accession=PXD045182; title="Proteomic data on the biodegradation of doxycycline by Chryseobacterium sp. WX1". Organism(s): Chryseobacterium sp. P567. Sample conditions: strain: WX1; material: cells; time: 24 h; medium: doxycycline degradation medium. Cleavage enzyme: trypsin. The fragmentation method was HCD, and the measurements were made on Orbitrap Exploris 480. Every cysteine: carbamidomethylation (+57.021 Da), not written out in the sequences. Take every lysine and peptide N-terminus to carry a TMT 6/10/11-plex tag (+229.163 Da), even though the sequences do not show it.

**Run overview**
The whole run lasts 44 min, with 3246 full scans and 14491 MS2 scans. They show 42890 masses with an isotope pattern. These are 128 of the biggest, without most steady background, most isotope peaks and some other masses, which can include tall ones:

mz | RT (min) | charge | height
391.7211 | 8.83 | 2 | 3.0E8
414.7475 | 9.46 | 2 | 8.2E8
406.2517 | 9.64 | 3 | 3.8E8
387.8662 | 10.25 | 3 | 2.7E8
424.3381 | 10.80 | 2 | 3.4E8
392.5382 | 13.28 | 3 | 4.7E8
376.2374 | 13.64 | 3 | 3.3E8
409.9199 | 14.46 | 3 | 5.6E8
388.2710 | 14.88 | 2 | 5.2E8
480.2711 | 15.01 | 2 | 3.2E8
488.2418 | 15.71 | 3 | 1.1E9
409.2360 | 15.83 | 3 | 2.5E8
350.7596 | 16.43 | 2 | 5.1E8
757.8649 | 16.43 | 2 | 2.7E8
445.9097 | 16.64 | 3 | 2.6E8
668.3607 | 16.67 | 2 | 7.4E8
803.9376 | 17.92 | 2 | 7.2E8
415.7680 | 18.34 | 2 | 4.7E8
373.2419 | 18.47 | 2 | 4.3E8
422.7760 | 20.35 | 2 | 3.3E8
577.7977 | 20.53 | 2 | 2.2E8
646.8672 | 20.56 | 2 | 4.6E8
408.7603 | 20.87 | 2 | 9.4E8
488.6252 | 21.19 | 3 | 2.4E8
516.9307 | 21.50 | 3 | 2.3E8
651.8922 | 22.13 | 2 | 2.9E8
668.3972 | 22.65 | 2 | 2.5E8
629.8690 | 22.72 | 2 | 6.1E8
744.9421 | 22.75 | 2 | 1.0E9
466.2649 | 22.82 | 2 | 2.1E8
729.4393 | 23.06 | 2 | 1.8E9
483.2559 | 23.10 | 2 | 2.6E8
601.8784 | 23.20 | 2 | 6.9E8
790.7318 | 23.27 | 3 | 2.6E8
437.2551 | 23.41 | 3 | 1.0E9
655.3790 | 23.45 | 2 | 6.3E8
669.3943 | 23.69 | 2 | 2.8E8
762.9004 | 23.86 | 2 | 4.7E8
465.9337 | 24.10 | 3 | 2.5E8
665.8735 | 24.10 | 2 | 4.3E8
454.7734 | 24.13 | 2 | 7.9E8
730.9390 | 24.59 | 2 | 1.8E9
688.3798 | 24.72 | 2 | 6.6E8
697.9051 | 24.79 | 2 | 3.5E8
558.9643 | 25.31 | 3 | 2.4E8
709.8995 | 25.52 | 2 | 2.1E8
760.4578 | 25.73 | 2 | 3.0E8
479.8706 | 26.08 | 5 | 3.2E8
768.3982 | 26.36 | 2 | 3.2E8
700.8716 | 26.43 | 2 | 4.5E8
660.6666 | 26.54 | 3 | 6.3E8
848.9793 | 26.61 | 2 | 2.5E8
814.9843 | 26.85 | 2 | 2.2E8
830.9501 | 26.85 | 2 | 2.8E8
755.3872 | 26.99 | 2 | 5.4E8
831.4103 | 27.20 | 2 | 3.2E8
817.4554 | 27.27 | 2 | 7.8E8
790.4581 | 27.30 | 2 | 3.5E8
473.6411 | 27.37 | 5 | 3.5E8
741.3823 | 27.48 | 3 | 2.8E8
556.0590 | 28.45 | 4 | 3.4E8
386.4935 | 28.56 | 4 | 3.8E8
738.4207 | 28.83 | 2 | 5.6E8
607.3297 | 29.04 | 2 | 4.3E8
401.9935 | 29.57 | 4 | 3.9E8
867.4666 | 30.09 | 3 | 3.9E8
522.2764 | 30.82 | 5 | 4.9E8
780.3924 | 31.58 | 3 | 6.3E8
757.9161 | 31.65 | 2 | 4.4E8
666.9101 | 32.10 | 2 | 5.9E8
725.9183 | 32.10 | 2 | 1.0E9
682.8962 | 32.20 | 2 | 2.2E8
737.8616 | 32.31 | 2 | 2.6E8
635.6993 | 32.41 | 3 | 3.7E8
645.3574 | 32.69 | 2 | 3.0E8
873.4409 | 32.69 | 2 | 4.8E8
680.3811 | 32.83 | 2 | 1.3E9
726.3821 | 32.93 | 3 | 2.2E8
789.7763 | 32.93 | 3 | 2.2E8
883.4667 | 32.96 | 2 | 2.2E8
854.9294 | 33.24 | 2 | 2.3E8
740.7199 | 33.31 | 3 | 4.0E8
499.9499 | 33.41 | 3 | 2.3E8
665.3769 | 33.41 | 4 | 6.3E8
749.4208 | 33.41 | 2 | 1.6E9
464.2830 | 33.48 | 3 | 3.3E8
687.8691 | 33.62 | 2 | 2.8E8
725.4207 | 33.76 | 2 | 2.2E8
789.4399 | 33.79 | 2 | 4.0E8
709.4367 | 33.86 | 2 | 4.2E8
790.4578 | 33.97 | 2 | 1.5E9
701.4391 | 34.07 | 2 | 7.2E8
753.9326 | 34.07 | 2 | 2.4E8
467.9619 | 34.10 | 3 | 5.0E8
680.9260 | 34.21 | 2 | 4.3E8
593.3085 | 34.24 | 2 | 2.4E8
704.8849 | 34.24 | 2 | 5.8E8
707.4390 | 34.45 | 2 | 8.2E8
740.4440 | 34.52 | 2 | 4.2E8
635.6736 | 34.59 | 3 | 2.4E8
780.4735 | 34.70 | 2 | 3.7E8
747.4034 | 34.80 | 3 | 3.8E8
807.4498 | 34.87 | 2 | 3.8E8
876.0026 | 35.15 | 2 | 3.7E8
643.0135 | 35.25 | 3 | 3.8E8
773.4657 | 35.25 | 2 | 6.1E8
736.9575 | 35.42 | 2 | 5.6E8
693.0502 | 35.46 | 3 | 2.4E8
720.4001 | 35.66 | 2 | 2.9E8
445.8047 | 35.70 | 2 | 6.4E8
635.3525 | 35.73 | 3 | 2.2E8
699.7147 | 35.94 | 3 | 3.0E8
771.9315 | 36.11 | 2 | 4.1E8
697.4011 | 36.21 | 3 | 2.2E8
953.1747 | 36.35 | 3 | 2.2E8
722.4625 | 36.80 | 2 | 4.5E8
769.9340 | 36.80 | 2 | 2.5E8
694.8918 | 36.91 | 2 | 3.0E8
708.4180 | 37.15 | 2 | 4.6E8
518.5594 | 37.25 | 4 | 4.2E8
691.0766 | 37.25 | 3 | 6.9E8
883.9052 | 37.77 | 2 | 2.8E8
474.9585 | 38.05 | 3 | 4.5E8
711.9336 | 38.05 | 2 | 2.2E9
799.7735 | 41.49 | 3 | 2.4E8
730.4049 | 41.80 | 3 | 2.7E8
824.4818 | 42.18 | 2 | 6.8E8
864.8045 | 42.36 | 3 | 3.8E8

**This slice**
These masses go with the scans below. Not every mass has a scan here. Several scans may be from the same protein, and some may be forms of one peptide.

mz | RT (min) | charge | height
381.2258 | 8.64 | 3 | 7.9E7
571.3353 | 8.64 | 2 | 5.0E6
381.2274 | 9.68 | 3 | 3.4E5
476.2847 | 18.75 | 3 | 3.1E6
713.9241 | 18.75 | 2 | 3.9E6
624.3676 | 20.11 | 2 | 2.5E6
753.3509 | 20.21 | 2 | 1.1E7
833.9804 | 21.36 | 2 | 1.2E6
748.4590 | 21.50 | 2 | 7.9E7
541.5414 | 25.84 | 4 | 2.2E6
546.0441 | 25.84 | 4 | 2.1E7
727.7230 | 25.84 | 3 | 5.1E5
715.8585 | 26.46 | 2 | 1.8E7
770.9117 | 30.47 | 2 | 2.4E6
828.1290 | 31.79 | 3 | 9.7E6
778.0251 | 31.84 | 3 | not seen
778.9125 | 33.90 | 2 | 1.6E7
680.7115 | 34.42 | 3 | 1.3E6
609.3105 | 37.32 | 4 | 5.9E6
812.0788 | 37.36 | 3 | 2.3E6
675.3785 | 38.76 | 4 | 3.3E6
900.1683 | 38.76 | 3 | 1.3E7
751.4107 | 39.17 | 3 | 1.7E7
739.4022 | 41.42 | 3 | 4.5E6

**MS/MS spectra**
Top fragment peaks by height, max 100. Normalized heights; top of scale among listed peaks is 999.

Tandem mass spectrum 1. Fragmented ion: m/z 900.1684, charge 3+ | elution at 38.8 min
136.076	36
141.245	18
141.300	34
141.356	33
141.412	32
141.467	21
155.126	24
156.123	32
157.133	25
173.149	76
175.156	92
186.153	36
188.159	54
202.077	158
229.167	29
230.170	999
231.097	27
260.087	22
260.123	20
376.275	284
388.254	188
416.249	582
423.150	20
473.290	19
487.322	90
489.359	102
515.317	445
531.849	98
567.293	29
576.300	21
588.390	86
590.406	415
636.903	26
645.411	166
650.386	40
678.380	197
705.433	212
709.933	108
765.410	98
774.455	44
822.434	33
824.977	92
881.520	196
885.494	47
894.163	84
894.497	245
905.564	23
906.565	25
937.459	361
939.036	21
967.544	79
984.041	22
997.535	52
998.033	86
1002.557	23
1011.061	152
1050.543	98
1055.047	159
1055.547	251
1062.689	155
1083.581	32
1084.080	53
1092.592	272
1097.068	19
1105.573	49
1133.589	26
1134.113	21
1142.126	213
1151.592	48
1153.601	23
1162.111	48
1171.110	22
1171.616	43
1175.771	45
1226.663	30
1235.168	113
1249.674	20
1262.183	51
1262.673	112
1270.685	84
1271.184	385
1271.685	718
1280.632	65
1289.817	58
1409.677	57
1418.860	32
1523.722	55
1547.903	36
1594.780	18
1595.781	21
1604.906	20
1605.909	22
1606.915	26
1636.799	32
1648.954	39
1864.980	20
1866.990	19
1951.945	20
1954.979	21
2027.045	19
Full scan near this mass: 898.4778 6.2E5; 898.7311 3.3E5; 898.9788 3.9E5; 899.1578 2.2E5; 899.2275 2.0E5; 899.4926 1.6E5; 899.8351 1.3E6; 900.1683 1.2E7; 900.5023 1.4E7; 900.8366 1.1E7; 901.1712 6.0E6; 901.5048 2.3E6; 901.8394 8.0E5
Peaks accounted for: 376.28: y1; 489.36: y2; 590.41: y3; 705.43: y4; 1062.69: y5; 531.85: y5²⁺; 1175.77: y6; 588.39: y6²⁺; 1289.82: y7; 645.41: y7²⁺; 1418.86: y8; 709.93: y8²⁺; 1547.90: y9; 774.46: y9²⁺; 1648.95: y10; 824.98: y10²⁺; 881.52: y11²⁺; 939.04: y12²⁺; 967.54: y13²⁺; 1011.06: y14²⁺; 1092.59: y15²⁺; 1142.13: y16²⁺; 416.25: b1; 515.32: b2; 678.38: b3; 765.41: b4; 822.43: b5; 937.46: b6; 1050.54: b7; 1151.59: b8; 1280.63: b9; 1409.68: b10; 1523.72: b11; 1636.80: b12; 997.54: b13²⁺; 1055.05: b14²⁺; 1105.57: b15²⁺; 1162.11: b16²⁺; 636.90: y7-NH3²⁺; 1083.58: y15-H2O²⁺; 1084.08: y15-NH3²⁺; 1133.59: b8-H2O; 1153.60: b16-NH3²⁺; 388.25: a1; 487.32: a2; 650.39: a3; 894.16: p-H2O³⁺; 894.50: p-NH3³⁺; 231.10: int TE; 260.09: int SGD; 423.15: int YSGD; 473.29: int KD; 136.08: imm Y; 230.17: intact tag; 998.03: b13²⁺+i; 1055.55: b14²⁺+i
Top hit: WVYSGDITEENIKDTLK
Chance of being right: 0.99
Not ruled out: none in contention
From: CTP synthase (pyrG, A0A1Z3W4R2, Chryseobacterium indologenes)

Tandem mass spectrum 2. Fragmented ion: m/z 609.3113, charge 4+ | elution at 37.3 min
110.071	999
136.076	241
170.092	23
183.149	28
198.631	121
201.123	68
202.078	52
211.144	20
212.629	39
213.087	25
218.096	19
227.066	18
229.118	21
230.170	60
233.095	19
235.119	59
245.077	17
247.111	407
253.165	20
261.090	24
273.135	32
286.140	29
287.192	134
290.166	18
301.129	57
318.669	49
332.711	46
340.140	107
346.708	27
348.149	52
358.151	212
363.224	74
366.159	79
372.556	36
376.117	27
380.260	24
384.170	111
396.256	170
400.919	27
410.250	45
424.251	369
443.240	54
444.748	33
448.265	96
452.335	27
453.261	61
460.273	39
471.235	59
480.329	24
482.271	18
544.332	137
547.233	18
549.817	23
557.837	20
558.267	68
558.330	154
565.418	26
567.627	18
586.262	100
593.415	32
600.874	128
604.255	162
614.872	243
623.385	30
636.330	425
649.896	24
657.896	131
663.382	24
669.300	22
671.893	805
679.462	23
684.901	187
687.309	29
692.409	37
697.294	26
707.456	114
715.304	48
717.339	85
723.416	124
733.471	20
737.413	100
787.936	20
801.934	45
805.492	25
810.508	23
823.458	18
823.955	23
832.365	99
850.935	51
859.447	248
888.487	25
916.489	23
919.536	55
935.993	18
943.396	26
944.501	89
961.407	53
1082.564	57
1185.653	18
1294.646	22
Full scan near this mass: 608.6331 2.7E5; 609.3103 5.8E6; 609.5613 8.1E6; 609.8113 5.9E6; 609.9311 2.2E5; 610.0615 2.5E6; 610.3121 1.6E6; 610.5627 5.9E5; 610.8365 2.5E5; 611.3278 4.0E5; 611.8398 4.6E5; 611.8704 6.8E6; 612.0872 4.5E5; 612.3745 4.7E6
Peaks accounted for: 247.11: y2; 384.17: y3; 547.23: y4; 604.26: y5; 717.34: y6; 832.37: y7; 961.41: y8; 287.19: b1; 424.25: b2; 212.63: b2²⁺; 636.33: b4; 318.67: b4²⁺; 453.26: b6²⁺; 558.33: b8²⁺; 372.56: b8³⁺; 614.87: b9²⁺; 410.25: b9³⁺; 671.89: b10²⁺; 448.27: b10³⁺; 737.41: b11²⁺; 801.93: b12²⁺; 859.45: b13²⁺; 944.50: b15²⁺; 366.16: y3-H2O; 943.40: y8-H2O; 888.49: b6-NH3; 444.75: b6-NH3²⁺; 549.82: b8-NH3²⁺; 663.38: b10-NH3²⁺; 850.94: b13-NH3²⁺; 935.99: b15-NH3²⁺; 396.26: a2; 183.15: int PI-CO; 201.12: int DL-CO; 211.14: int PI; 213.09: int PD; 227.07: int ED-H2O; 229.12: int DL; 233.10: int ME-CO; 235.12: int HP; 245.08: int ED; 261.09: int ME; 273.14: int YH-CO; 286.14: int DLG; 301.13: int YH; 358.15: int GYH; 376.12: int MED; 471.24: int LGYH; 480.33: int LRPI; 482.27: int PDLR; 692.41: int PDLRPI; 110.07: imm H; 136.08: imm Y; 230.17: intact tag
Top hit: GHPDLRPILNMEDLGYHPM
Chance of being right: 0.99
Not ruled out: none in contention
From: NADH-quinone oxidoreductase subunit C (nuoC, A0A1Z3W8V6, Chryseobacterium indologenes)

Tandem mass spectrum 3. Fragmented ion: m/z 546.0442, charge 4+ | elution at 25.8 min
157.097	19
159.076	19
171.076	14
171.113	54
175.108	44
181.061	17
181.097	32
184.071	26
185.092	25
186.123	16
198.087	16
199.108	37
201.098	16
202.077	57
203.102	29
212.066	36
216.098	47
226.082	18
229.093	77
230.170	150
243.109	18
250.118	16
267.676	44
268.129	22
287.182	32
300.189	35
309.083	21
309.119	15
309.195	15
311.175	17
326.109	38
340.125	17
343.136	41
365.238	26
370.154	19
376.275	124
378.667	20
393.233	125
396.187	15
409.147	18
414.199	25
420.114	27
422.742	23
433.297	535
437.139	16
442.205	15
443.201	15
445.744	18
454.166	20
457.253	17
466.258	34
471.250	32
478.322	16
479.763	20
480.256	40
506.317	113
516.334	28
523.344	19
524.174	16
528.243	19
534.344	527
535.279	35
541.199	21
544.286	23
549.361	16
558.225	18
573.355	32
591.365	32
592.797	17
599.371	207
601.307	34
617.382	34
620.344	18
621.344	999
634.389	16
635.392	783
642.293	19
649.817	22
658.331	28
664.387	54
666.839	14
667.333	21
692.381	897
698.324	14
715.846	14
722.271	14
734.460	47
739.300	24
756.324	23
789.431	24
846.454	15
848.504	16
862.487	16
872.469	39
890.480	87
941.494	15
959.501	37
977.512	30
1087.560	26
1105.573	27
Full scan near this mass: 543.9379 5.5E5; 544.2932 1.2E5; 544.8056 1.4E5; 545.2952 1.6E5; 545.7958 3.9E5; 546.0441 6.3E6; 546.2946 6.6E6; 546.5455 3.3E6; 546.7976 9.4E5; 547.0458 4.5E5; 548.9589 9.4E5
Peaks accounted for: 376.28: y1; 433.30: y2; 534.34: y3; 267.68: y3²⁺; 635.39: y4; 734.46: y5; 848.50: y6; 393.23: b1; 506.32: b2; 621.34: b3; 692.38: b4; 789.43: b5; 890.48: b6; 977.51: b7; 1105.57: b8; 516.33: y3-H2O; 617.38: y4-H2O; 309.20: y4-H2O²⁺; 872.47: b6-H2O; 959.50: b7-H2O; 1087.56: b8-H2O; 365.24: a1; 478.32: a2; 664.39: a4; 862.49: a6; 159.08: int TG; 171.11: int PT-CO; 175.11: int TT-CO; 181.10: int PT-H2O; 185.09: int TT-H2O; 198.09: int SQ-H2O; 199.11: int PT; 201.10: int NN-CO; 203.10: int TT; 216.10: int SQ; 229.09: int NN; 243.11: int QN; 343.14: int NNN; 414.20: int PTSQ; 442.21: int NNNV; 528.24: int PTSQN; 230.17: intact tag
Top hit: YLDAPTSQNNNVTTGK
Chance of being right: 0.99
Not ruled out: none in contention
From: CTP synthase (pyrG, A0A1Z3W4R2, Chryseobacterium indologenes)

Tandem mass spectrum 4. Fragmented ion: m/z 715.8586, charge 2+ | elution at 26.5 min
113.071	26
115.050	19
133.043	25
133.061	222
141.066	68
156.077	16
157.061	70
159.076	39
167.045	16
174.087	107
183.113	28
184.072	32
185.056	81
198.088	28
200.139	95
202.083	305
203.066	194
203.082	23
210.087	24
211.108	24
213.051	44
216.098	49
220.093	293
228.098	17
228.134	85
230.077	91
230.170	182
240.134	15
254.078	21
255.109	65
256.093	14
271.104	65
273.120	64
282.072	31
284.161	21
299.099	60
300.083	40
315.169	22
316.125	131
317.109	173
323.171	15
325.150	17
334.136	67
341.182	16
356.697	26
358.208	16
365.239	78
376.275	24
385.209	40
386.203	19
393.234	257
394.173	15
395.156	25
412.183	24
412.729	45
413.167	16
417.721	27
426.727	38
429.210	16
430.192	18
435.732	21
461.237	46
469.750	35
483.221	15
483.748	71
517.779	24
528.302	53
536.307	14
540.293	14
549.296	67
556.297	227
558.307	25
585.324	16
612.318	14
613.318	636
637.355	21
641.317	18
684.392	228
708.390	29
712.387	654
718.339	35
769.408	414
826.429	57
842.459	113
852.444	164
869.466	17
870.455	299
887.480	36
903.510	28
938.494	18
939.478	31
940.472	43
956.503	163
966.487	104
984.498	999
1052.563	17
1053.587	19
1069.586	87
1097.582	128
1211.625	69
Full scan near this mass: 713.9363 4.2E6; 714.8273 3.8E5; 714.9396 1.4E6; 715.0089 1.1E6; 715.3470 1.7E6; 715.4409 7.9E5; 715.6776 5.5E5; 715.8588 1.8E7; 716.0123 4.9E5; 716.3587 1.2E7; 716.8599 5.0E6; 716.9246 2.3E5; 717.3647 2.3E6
Peaks accounted for: 133.06: y1; 220.09: y2; 334.14: y3; 393.23: b1; 556.30: b2; 613.32: b3; 712.39: b4; 769.41: b5; 870.46: b6; 984.50: b7; 1097.58: b8; 1211.63: b9; 115.05: y1-H2O; 202.08: y2-H2O; 203.07: y2-NH3; 316.13: y3-H2O; 317.11: y3-NH3; 429.21: y4-H2O; 430.19: y4-NH3; 852.44: b6-H2O; 966.49: b7-H2O; 365.24: a1; 528.30: a2; 585.32: a3; 684.39: a4; 842.46: a6; 956.50: a7; 1069.59: a8; 141.07: int GT-H2O; 159.08: int GT; 198.09: int TN-H2O; 200.14: int NI-CO; 216.10: int TN; 228.13: int NI; 255.11: int GTN-H2O; 273.12: int GTN; 386.20: int GTNI; 230.17: intact tag
Top hit: YYGVGTNINSN
Chance of being right: 0.99
Not ruled out: none in contention
From: Hotdog fold thioesterase (EU348_03820, A0A411DJ00, Chryseobacterium indologenes)

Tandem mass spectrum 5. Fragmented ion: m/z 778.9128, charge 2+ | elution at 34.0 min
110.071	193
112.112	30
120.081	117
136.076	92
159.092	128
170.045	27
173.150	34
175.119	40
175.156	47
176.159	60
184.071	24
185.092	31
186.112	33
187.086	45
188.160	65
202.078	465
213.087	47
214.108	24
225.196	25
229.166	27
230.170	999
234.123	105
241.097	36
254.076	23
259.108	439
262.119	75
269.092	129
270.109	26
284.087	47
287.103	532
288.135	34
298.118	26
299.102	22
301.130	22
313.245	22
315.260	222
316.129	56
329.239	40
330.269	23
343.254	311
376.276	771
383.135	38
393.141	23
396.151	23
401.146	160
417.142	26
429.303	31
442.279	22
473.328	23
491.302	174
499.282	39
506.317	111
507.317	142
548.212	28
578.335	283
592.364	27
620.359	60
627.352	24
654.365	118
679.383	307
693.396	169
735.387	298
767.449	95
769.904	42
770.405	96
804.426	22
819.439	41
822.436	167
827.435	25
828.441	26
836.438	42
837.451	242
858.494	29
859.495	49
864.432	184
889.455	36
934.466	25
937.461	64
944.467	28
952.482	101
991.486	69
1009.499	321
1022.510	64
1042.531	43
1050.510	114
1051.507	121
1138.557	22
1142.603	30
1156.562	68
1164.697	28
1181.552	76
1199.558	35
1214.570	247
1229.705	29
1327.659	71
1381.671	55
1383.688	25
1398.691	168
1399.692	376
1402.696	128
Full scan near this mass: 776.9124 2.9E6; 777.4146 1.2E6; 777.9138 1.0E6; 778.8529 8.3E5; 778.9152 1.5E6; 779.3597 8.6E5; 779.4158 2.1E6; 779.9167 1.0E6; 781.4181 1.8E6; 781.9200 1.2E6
Peaks accounted for: 376.28: y1; 507.32: y2; 693.40: y3; 822.44: y4; 937.46: y5; 1051.51: y6; 1214.57: y7; 343.25: b1; 506.32: b2; 620.36: b3; 735.39: b4; 864.43: b5; 1050.51: b6; 1181.55: b7; 804.43: y4-H2O; 315.26: a1; 592.36: a3; 836.44: a5; 1022.51: a6; 769.90: p-H2O²⁺; 770.41: p-NH3²⁺; 393.14: int YND; 136.08: imm Y; 159.09: imm W; 230.17: intact tag
Top hit: IYNDEWMK
Chance of being right: 0.99
Not ruled out: none in contention
From: Pyridoxal-phosphate dependent enzyme (EU348_04150, A0A411DJ69, Chryseobacterium indologenes)

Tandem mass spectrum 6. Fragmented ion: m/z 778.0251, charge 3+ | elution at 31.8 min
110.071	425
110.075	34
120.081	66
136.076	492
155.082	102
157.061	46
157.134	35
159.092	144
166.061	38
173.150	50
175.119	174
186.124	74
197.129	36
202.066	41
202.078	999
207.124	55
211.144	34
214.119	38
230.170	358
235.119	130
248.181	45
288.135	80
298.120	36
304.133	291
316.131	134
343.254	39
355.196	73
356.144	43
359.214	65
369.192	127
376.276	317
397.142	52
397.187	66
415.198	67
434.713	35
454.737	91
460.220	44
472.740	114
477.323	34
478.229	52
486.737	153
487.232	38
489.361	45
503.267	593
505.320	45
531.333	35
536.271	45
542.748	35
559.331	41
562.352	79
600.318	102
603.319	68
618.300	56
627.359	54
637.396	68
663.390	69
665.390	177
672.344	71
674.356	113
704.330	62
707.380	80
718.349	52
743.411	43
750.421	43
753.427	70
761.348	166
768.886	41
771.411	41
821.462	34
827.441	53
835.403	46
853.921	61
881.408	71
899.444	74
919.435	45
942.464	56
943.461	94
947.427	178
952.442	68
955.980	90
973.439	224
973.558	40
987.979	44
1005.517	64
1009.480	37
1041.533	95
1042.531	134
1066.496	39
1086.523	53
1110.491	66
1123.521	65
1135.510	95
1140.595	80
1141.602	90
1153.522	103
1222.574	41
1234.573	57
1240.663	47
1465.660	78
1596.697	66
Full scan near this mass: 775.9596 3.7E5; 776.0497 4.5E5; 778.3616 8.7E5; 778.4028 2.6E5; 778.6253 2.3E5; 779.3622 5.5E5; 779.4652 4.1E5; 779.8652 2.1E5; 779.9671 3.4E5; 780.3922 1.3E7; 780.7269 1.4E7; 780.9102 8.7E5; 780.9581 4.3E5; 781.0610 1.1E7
Peaks accounted for: 175.12: y1; 603.32: y5; 718.35: y6; 881.41: y7; 1009.48: y8; 1123.52: y9; 1222.57: y10; 359.21: b1; 704.33: b4; 761.35: b5; 947.43: b6; 1110.49: b7; 1596.70: b11-H2O; 919.44: a6; 136.08: imm Y; 159.09: imm W; 230.17: intact tag
Top hit: ETEN[+0.9840]GWYVNQYDNLSNR
Chance of being right: 0.90
Not ruled out: none in contention
From: Pyridoxal-phosphate dependent enzyme (EU348_04150, A0A411DJ69, Chryseobacterium indologenes)

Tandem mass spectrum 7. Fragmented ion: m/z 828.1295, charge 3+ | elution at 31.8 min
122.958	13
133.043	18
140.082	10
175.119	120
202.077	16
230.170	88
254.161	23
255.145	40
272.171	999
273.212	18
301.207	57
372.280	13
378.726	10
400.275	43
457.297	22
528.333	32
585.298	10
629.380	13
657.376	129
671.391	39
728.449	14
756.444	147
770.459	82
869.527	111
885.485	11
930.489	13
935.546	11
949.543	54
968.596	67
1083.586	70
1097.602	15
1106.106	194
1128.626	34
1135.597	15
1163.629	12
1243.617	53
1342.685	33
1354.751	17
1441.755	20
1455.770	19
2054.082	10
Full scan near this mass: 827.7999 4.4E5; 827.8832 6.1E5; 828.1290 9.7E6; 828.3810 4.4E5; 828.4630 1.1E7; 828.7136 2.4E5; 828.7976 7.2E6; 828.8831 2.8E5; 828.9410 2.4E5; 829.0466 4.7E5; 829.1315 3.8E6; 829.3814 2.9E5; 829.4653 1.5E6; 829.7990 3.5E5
Peaks accounted for: 175.12: y1; 272.17: y2; 585.30: y5; 1354.75: y10; 301.21: b1; 400.28: b2; 457.30: b3; 528.33: b4; 657.38: b5; 756.44: b6; 869.53: b7; 968.60: b8; 1128.63: b9; 1441.76: b12; 949.54: b14²⁺; 1106.11: b17²⁺; 254.16: y2-H2O; 255.15: y2-NH3; 1097.60: b17-NH3²⁺; 273.21: a1; 372.28: a2; 629.38: a5; 728.45: a6; 671.39: int KPTD; 770.46: int PTDVK; 133.04: imm C(cam); 230.17: intact tag
Top hit: AVGAEVIVCPTDVKPTDPR
Chance of being right: 0.99
Not ruled out: none in contention
From: Pyridoxal-phosphate dependent enzyme (EU348_04150, A0A411DJ69, Chryseobacterium indologenes)

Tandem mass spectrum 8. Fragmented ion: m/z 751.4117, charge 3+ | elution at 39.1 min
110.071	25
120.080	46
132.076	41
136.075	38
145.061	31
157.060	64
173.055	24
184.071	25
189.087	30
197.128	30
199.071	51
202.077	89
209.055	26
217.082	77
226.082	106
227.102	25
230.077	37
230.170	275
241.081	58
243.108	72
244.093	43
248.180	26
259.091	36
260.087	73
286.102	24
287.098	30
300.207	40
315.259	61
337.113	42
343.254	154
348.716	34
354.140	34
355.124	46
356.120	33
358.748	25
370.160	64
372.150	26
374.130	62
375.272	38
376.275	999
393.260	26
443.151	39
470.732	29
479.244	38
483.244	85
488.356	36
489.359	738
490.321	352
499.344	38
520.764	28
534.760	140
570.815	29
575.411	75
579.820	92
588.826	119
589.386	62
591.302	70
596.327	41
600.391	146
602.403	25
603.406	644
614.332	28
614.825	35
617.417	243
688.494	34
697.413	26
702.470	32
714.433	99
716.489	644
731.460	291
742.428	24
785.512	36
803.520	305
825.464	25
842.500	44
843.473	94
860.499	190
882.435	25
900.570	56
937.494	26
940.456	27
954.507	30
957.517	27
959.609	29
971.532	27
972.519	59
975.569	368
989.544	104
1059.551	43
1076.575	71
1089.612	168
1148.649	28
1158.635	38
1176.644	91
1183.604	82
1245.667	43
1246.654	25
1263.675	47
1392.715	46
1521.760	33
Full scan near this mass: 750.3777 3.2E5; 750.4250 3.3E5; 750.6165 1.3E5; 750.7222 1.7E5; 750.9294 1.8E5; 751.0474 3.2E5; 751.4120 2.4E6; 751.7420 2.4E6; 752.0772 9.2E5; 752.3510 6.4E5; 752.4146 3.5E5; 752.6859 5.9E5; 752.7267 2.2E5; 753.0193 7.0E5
Peaks accounted for: 376.28: y1; 489.36: y2; 617.42: y3; 731.46: y4; 860.50: y5; 989.54: y6; 1076.58: y7; 343.25: b1; 490.32: b2; 603.41: b3; 716.49: b4; 803.52: b5; 975.57: b7; 1089.61: b8; 1176.64: b9; 1263.68: b10; 1392.72: b11; 1521.76: b12; 600.39: y3-NH3; 714.43: y4-NH3; 843.47: y5-NH3; 971.53: y6-H2O; 972.52: y6-NH3; 1059.55: y7-NH3; 785.51: b5-H2O; 1158.64: b9-H2O; 1245.67: b10-H2O; 1246.65: b10-NH3; 315.26: a1; 575.41: a3; 688.49: a4; 1148.65: a9; 145.06: int SG; 173.06: int GD; 189.09: int SE-CO; 199.07: int SE-H2O; 217.08: int SE; 226.08: int EN-H2O; 230.08: int DN; 241.08: int EE-H2O; 243.11: int NQ; 244.09: int EN; 259.09: int EE; 260.09: int SGD; 287.10: int GDN; 354.14: int ENQ-H2O; 372.15: int ENQ; 374.13: int SGDN; 120.08: imm F; 230.17: intact tag
Top hit: IFILSGDNSSEENQLK
Chance of being right: 0.99
Not ruled out: none in contention
From: HAD family hydrolase (EU348_13235, A0A411DP57, Chryseobacterium indologenes)

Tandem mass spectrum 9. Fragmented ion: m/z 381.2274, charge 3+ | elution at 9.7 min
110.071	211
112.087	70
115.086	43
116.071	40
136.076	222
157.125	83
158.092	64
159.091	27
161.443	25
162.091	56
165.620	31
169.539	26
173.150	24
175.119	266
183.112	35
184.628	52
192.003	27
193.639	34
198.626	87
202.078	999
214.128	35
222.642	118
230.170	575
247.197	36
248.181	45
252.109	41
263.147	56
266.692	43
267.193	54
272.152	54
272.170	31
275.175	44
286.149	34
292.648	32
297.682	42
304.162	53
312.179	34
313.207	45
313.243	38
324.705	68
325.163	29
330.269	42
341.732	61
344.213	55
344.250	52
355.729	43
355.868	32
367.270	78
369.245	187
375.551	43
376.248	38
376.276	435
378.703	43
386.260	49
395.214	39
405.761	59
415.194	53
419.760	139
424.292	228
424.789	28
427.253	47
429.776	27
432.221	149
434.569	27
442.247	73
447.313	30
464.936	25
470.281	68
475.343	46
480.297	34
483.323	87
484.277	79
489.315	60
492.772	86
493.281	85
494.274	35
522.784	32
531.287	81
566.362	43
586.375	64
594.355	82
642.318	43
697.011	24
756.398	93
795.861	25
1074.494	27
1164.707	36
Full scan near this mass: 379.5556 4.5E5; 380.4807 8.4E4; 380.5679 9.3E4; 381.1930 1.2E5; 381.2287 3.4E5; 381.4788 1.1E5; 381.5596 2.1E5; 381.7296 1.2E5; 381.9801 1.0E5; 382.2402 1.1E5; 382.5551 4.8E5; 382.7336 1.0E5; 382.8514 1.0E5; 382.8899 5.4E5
Peaks accounted for: 175.12: y1; 304.16: y2; 432.22: y3; 531.29: y4; 756.40: y6; 378.70: y6²⁺; 193.64: b1²⁺; 483.32: b2; 355.73: b4²⁺; 419.76: b5²⁺; 484.28: b6²⁺; 158.09: y1-NH3; 286.15: y2-H2O; 415.19: y3-NH3; 642.32: y5-NH3; 594.36: b3-NH3; 297.68: b3-NH3²⁺; 375.55: p-NH3³⁺; 112.09: imm R-NH3; 230.17: intact tag
Top hit: RPQVQER
Chance of being right: 0.99
Not ruled out: none in contention
From: GTP cyclohydrolase 1 (folE, A0A0N0IVD2, Chryseobacterium indologenes)

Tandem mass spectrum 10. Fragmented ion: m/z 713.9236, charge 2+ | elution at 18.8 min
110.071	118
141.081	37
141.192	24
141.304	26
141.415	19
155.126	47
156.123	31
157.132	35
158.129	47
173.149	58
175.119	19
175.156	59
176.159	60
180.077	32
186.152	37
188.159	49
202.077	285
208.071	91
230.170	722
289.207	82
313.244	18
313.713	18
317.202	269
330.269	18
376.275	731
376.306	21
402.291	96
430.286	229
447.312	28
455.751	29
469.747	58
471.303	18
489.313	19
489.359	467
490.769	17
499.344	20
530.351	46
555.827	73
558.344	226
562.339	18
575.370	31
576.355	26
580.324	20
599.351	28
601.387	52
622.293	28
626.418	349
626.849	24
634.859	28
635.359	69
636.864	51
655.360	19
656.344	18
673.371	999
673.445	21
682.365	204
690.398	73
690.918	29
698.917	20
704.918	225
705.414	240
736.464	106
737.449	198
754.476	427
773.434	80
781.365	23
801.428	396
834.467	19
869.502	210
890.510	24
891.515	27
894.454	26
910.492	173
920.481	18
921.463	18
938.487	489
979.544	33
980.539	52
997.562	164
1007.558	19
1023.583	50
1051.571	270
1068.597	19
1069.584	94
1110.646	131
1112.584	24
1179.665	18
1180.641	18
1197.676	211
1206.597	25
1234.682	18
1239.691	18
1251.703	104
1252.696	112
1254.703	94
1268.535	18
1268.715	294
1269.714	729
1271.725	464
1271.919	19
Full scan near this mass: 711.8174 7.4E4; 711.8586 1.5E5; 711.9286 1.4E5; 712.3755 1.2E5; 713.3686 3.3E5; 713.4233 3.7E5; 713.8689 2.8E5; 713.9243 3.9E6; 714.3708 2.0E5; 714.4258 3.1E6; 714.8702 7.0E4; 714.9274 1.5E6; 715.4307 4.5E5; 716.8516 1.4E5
Peaks accounted for: 376.28: y1; 489.36: y2; 626.42: y3; 754.48: y4; 869.50: y5; 997.56: y6; 1110.65: y7; 555.83: y7²⁺; 317.20: b1; 430.29: b2; 558.34: b3; 673.37: b4; 801.43: b5; 938.49: b6; 469.75: b6²⁺; 1051.57: b7; 736.46: y4-H2O; 737.45: y4-NH3; 979.54: y6-H2O; 980.54: y6-NH3; 490.77: y6-NH3²⁺; 655.36: b4-H2O; 656.34: b4-NH3; 920.48: b6-H2O; 921.46: b6-NH3; 289.21: a1; 402.29: a2; 530.35: a3; 773.43: a5; 910.49: a6; 1023.58: a7; 704.92: p-H2O²⁺; 705.41: p-NH3²⁺; 110.07: imm H; 230.17: intact tag
Top hit: SLQDQHLK
Chance of being right: 0.99
Not ruled out: none in contention
From: HAD family hydrolase (EU348_13235, A0A411DP57, Chryseobacterium indologenes)

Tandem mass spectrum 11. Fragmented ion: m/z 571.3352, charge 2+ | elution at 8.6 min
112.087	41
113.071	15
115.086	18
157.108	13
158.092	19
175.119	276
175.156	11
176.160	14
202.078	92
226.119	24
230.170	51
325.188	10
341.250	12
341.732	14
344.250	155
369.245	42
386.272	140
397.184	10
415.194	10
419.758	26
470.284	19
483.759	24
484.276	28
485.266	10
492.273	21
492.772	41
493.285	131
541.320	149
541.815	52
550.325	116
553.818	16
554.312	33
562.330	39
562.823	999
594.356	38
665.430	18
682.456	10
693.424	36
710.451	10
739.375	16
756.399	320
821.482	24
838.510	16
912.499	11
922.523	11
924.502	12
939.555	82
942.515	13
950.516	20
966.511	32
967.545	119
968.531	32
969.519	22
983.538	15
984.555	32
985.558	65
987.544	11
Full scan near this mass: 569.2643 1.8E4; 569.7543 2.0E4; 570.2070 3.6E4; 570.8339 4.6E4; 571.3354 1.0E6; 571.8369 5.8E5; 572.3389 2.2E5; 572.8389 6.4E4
Same neutral mass as scan 9, in a different charge state. The peaks in common include that scan's b5²⁺, b6²⁺, y1 and y6.
Peaks accounted for: 175.12: y1; 756.40: y6; 386.27: b1; 710.45: b4; 838.51: b5; 419.76: b5²⁺; 967.55: b6; 484.28: b6²⁺; 157.11: y1-H2O; 158.09: y1-NH3; 415.19: y3-NH3; 739.38: y6-NH3; 594.36: b3-NH3; 693.42: b4-NH3; 821.48: b5-NH3; 682.46: a4; 939.56: a6; 562.33: p-H2O²⁺; 562.82: p-NH3²⁺; 226.12: int PQ; 325.19: int PQV; 112.09: imm R-NH3; 230.17: intact tag
Top hit: RPQVQER
Chance of being right: 0.85
Not ruled out: something else, probability 0.15
From: GTP cyclohydrolase 1 (folE, A0A0N0IVD2, Chryseobacterium indologenes)

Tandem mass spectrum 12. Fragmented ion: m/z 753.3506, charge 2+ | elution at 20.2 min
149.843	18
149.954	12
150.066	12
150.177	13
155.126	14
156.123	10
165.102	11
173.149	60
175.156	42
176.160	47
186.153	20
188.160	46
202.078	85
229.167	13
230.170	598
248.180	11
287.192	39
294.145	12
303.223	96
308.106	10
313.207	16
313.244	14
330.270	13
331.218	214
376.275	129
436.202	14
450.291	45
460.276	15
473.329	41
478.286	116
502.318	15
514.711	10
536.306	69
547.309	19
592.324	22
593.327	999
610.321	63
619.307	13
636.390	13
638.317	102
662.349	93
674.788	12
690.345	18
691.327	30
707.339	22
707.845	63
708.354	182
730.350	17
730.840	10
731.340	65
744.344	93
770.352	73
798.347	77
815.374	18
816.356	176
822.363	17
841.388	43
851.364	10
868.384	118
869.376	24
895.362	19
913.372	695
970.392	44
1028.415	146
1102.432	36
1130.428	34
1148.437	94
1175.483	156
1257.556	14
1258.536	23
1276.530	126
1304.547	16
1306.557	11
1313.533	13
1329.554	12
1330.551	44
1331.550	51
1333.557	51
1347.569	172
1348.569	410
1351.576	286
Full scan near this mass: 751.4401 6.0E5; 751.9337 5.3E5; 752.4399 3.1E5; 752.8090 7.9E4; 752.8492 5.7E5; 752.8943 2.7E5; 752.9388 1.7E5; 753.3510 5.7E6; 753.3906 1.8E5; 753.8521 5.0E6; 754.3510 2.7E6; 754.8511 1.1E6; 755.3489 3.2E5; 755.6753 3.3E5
Peaks accounted for: 376.28: y1; 536.31: y2; 593.33: y3; 708.35: y4; 868.38: y5; 1028.42: y6; 514.71: y6²⁺; 1175.48: y7; 331.22: b1; 478.29: b2; 638.32: b3; 798.35: b4; 913.37: b5; 970.39: b6; 1130.43: b7; 690.35: y4-H2O; 691.33: y4-NH3; 851.36: y5-NH3; 460.28: b2-H2O; 895.36: b5-H2O; 303.22: a1; 450.29: a2; 610.32: a3; 770.35: a4; 1102.43: a7; 744.34: p-H2O²⁺; 308.11: int FC; 230.17: intact tag
Top hit: TFCCN[+0.9840]GCK
Chance of being right: 0.99
Not ruled out: none in contention
From: HAD family hydrolase (EU348_13235, A0A411DP57, Chryseobacterium indologenes)

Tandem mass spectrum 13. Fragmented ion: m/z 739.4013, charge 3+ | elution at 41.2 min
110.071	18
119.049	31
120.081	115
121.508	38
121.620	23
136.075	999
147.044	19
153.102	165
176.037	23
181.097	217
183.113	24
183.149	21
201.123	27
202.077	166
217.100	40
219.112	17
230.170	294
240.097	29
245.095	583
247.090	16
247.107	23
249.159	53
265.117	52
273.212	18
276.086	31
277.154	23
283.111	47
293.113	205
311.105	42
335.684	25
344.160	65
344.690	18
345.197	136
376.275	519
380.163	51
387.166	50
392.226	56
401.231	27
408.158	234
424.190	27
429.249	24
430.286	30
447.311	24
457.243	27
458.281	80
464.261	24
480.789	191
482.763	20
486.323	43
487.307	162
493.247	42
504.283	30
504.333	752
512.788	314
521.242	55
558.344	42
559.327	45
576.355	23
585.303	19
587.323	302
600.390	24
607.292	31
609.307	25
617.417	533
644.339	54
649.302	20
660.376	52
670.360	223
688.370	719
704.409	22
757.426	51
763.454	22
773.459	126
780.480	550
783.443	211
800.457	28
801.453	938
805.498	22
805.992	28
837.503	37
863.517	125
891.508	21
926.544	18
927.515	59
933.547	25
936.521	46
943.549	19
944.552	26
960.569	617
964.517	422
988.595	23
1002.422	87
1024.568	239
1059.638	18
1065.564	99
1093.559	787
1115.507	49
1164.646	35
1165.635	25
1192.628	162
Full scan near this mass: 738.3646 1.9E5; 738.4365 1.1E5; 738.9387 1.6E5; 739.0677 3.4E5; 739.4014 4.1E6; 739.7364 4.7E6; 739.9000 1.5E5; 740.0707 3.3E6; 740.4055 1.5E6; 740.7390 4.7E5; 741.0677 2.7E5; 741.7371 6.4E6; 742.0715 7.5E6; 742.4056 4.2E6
Peaks accounted for: 376.28: y1; 504.33: y2; 617.42: y3; 780.48: y4; 927.52: y5; 464.26: y5²⁺; 1024.57: y6; 512.79: y6²⁺; 345.20: b1; 458.28: b2; 587.32: b3; 688.37: b4; 801.45: b5; 964.52: b6; 1093.56: b7; 1192.63: b8; 486.32: y2-H2O; 487.31: y2-NH3; 600.39: y3-NH3; 763.45: y4-NH3; 863.52: y5-CH4SO; 960.57: y6-CH4SO; 480.79: y6-CH4SO²⁺; 1059.64: y7-CH4SO; 670.36: b4-H2O; 783.44: b5-H2O; 430.29: a2; 559.33: a3; 660.38: a4; 773.46: a5; 936.52: a6; 1065.56: a7; 217.10: int PM[+15.9949]-CO; 245.10: int PM[+15.9949]; 249.16: int IY-CO; 265.12: int YE-CO; 277.15: int IY; 283.11: int M[+15.9949]Y-CO; 293.11: int YE; 311.11: int M[+15.9949]Y; 344.16: int VPM[+15.9949]; 408.16: int PM[+15.9949]Y; 424.19: int M[+15.9949]YL; 521.24: int PM[+15.9949]YL; 649.30: int PM[+15.9949]YLQ; 136.08: imm Y; 230.17: intact tag
Top hit: DLETIYEVPM[+15.9949]YLQK
Chance of being right: 0.99
Not ruled out: none in contention
From: CTP synthase (pyrG, A0A1Z3W4R2, Chryseobacterium indologenes)

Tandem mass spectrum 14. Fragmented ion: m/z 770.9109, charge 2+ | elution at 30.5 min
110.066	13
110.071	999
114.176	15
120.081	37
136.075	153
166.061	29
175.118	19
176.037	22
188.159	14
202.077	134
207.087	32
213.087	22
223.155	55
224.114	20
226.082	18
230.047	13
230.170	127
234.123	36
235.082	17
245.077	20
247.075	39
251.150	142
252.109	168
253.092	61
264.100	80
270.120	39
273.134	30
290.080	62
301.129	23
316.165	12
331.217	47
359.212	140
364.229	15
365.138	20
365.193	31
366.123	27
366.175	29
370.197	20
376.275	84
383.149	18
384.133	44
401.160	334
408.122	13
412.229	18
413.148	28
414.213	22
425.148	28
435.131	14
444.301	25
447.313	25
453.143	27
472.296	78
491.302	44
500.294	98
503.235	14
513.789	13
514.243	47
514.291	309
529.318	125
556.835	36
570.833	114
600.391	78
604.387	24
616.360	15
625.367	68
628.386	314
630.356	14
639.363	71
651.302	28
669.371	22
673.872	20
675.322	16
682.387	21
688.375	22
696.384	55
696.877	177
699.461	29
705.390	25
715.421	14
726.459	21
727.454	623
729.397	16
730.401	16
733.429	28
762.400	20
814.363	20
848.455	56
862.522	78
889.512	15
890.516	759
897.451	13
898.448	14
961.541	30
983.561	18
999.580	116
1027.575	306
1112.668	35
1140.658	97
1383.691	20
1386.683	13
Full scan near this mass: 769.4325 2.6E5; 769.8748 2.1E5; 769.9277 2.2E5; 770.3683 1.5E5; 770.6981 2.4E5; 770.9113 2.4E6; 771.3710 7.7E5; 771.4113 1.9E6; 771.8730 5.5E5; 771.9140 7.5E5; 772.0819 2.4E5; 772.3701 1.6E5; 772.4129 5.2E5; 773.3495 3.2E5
Peaks accounted for: 264.10: y2; 401.16: y3; 514.24: y4; 651.30: y5; 814.36: y6; 359.21: b1; 472.30: b2; 529.32: b3; 628.39: b4; 727.45: b5; 890.52: b6; 1027.58: b7; 514.29: b7²⁺; 1140.66: b8; 570.83: b8²⁺; 639.36: b9²⁺; 696.38: b10²⁺; 247.08: y2-NH3; 383.15: y3-H2O; 384.13: y3-NH3; 630.36: b9-H2O²⁺; 331.22: a1; 444.30: a2; 600.39: a4; 699.46: a5; 862.52: a6; 999.58: a7; 1112.67: a8; 762.40: p-NH3²⁺; 223.16: int HL-CO; 224.11: int HN-CO; 251.15: int HL; 252.11: int HN; 273.13: int YH-CO; 301.13: int YH; 365.19: int LHN; 414.21: int YHL; 110.07: imm H; 136.08: imm Y; 230.17: intact tag
Top hit: EIGVVYHLHNM
Chance of being right: 0.99
Not ruled out: none in contention
From: NADH-quinone oxidoreductase subunit C (nuoC, A0A1Z3W8V6, Chryseobacterium indologenes)

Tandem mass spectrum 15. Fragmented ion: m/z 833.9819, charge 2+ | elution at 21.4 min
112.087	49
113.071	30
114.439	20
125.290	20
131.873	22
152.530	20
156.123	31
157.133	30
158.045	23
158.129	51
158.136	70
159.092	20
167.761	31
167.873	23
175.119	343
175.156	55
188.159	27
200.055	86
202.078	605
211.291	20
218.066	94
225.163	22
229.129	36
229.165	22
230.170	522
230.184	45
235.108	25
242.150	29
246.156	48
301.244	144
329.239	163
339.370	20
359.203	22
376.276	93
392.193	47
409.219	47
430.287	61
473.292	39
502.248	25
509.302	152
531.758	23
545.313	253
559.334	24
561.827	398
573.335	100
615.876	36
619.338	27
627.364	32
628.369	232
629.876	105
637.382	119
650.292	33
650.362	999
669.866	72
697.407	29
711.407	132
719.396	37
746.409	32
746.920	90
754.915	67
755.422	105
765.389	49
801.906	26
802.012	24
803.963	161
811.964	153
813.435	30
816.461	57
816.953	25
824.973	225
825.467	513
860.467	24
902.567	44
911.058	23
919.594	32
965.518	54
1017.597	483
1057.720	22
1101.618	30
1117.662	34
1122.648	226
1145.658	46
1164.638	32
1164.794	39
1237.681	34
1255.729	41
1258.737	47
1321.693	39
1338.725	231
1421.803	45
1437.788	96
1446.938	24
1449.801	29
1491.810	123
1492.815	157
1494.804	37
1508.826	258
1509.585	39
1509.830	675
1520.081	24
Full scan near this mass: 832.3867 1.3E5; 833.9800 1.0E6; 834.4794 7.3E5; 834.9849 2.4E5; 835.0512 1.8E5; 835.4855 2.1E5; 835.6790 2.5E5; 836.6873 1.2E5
Peaks accounted for: 175.12: y1; 246.16: y2; 409.22: y3; 650.36: y6; 765.39: y7; 1122.65: y8; 561.83: y8²⁺; 1237.68: y9; 619.34: y9²⁺; 1338.73: y10; 669.87: y10²⁺; 329.24: b1; 430.29: b2; 545.31: b3; 902.57: b4; 1017.60: b5; 509.30: b5²⁺; 1145.66: b7; 573.34: b7²⁺; 1258.74: b8; 629.88: b8²⁺; 1421.80: b9; 711.41: b9²⁺; 746.92: b10²⁺; 229.13: y2-NH3; 392.19: y3-NH3; 1321.69: y10-NH3; 301.24: a1; 1117.66: a7; 824.97: p-H2O²⁺; 825.47: p-NH3²⁺; 235.11: int YA; 242.15: int GAI; 473.29: int DK; 112.09: imm R-NH3; 230.17: intact tag
Top hit: VTDKDGAIYAR
Chance of being right: 0.99
Not ruled out: none in contention
From: Pyridoxal-phosphate dependent enzyme (EU348_04150, A0A411DJ69, Chryseobacterium indologenes)

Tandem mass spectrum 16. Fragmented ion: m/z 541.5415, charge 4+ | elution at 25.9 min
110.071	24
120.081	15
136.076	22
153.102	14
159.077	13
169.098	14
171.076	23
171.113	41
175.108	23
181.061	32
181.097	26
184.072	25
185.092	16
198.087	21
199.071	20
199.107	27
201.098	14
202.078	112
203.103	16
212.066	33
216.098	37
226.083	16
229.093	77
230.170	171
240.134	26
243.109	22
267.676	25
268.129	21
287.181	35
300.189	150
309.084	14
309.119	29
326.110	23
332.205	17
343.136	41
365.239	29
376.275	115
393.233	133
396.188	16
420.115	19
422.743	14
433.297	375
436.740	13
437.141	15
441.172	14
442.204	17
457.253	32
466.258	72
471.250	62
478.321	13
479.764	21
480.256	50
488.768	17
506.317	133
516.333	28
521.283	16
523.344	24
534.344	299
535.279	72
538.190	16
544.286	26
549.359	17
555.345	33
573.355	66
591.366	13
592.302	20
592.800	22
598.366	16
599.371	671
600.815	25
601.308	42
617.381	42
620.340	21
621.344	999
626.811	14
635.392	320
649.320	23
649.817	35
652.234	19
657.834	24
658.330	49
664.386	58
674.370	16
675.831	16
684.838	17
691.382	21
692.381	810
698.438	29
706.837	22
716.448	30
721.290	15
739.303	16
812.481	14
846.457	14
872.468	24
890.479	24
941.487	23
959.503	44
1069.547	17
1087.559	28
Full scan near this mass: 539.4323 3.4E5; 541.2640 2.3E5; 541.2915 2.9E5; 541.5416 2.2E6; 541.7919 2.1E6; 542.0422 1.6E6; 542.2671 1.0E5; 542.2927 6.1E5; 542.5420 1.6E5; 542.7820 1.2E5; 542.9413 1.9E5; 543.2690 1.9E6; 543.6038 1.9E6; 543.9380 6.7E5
Peaks accounted for: 376.28: y1; 433.30: y2; 534.34: y3; 267.68: y3²⁺; 635.39: y4; 393.23: b1; 506.32: b2; 621.34: b3; 692.38: b4; 872.47: b6; 959.50: b7; 1087.56: b8; 516.33: y3-H2O; 617.38: y4-H2O; 716.45: y5-H2O; 674.37: b4-H2O; 941.49: b7-H2O; 1069.55: b8-H2O; 365.24: a1; 478.32: a2; 664.39: a4; 153.10: int PT[-18.0106]-CO; 159.08: int TG; 169.10: int AP; 171.08: int T[-18.0106]S; 175.11: int TT-CO; 181.10: int PT[-18.0106]; 185.09: int TT-H2O; 198.09: int SQ-H2O; 201.10: int NN-CO; 203.10: int TT; 216.10: int SQ; 229.09: int NN; 243.11: int QN; 268.13: int PT[-18.0106]S; 343.14: int NNN; 396.19: int PT[-18.0106]SQ; 442.20: int NNNV; 136.08: imm Y; 230.17: intact tag
Top hit: YLDAPT[-18.0106]SQNNNVTTGK
Chance of being right: 0.45
Not ruled out: YLDAPTS[-18.0106]QNNNVTTGK, probability 0.40
From: CTP synthase (pyrG, A0A1Z3W4R2, Chryseobacterium indologenes)

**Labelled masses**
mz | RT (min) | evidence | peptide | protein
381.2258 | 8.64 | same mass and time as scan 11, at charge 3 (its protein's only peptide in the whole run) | RPQVQER | folE (rests on one peptide)
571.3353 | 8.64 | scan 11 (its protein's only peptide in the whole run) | RPQVQER | folE (rests on one peptide)
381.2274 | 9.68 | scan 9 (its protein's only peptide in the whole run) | RPQVQER | folE (rests on one peptide)
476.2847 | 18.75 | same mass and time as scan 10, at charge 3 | SLQDQHLK | HAD family hydrolase (A0A411DP57)
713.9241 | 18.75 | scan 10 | SLQDQHLK | HAD family hydrolase (A0A411DP57)
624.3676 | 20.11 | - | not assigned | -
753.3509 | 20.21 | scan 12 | TFCCN[+0.9840]GCK | HAD family hydrolase (A0A411DP57)
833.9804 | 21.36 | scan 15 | VTDKDGAIYAR | Pyridoxal-phosphate dependent enzyme (A0A411DJ69)
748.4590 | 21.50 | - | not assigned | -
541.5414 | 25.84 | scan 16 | YLDAPT[-18.0106]SQNNNVTTGK (site uncertain) | pyrG
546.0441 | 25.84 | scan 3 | YLDAPTSQNNNVTTGK | pyrG
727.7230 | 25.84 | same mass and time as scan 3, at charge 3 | YLDAPTSQNNNVTTGK | pyrG
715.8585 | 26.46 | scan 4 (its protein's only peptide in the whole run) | YYGVGTNINSN | Hotdog fold thioesterase (A0A411DJ00) (rests on one peptide)
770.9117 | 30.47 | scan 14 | EIGVVYHLHNM | nuoC
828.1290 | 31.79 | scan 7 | AVGAEVIVCPTDVKPTDPR | Pyridoxal-phosphate dependent enzyme (A0A411DJ69)
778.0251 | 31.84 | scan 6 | ETEN[+0.9840]GWYVNQYDNLSNR | Pyridoxal-phosphate dependent enzyme (A0A411DJ69)
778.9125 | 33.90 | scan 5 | IYNDEWMK | Pyridoxal-phosphate dependent enzyme (A0A411DJ69)
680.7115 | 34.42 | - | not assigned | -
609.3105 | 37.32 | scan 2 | GHPDLRPILNMEDLGYHPM | nuoC
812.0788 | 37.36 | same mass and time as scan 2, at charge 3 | GHPDLRPILNMEDLGYHPM | nuoC
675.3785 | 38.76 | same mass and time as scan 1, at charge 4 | WVYSGDITEENIKDTLK | pyrG
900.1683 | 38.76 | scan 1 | WVYSGDITEENIKDTLK | pyrG
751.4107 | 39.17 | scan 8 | IFILSGDNSSEENQLK | HAD family hydrolase (A0A411DP57)
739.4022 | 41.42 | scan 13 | DLETIYEVPM[+15.9949]YLQK | pyrG

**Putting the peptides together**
- Scans 1, 3, 13 and 16: 3 peptides of CTP synthase (pyrG, A0A1Z3W4R2, Chryseobacterium indologenes). These scans cover residues 82-97, 244-257 and 332-348 of its 535 residues.
- Scans 2 and 14: 2 peptides of NADH-quinone oxidoreductase subunit C (nuoC, A0A1Z3W8V6, Chryseobacterium indologenes). These scans cover residues 69-79 and 125-143 of its 164 residues.
- Scans 5, 6, 7 and 15: 4 peptides of Pyridoxal-phosphate dependent enzyme (EU348_04150, A0A411DJ69, Chryseobacterium indologenes). These scans cover residues 109-127, 139-155, 255-265 and 314-321 of its 330 residues.
- Scans 8, 10 and 12: 3 peptides of HAD family hydrolase (EU348_13235, A0A411DP57, Chryseobacterium indologenes). These scans cover residues 23-30, 627-642 and 666-673 of its 792 residues.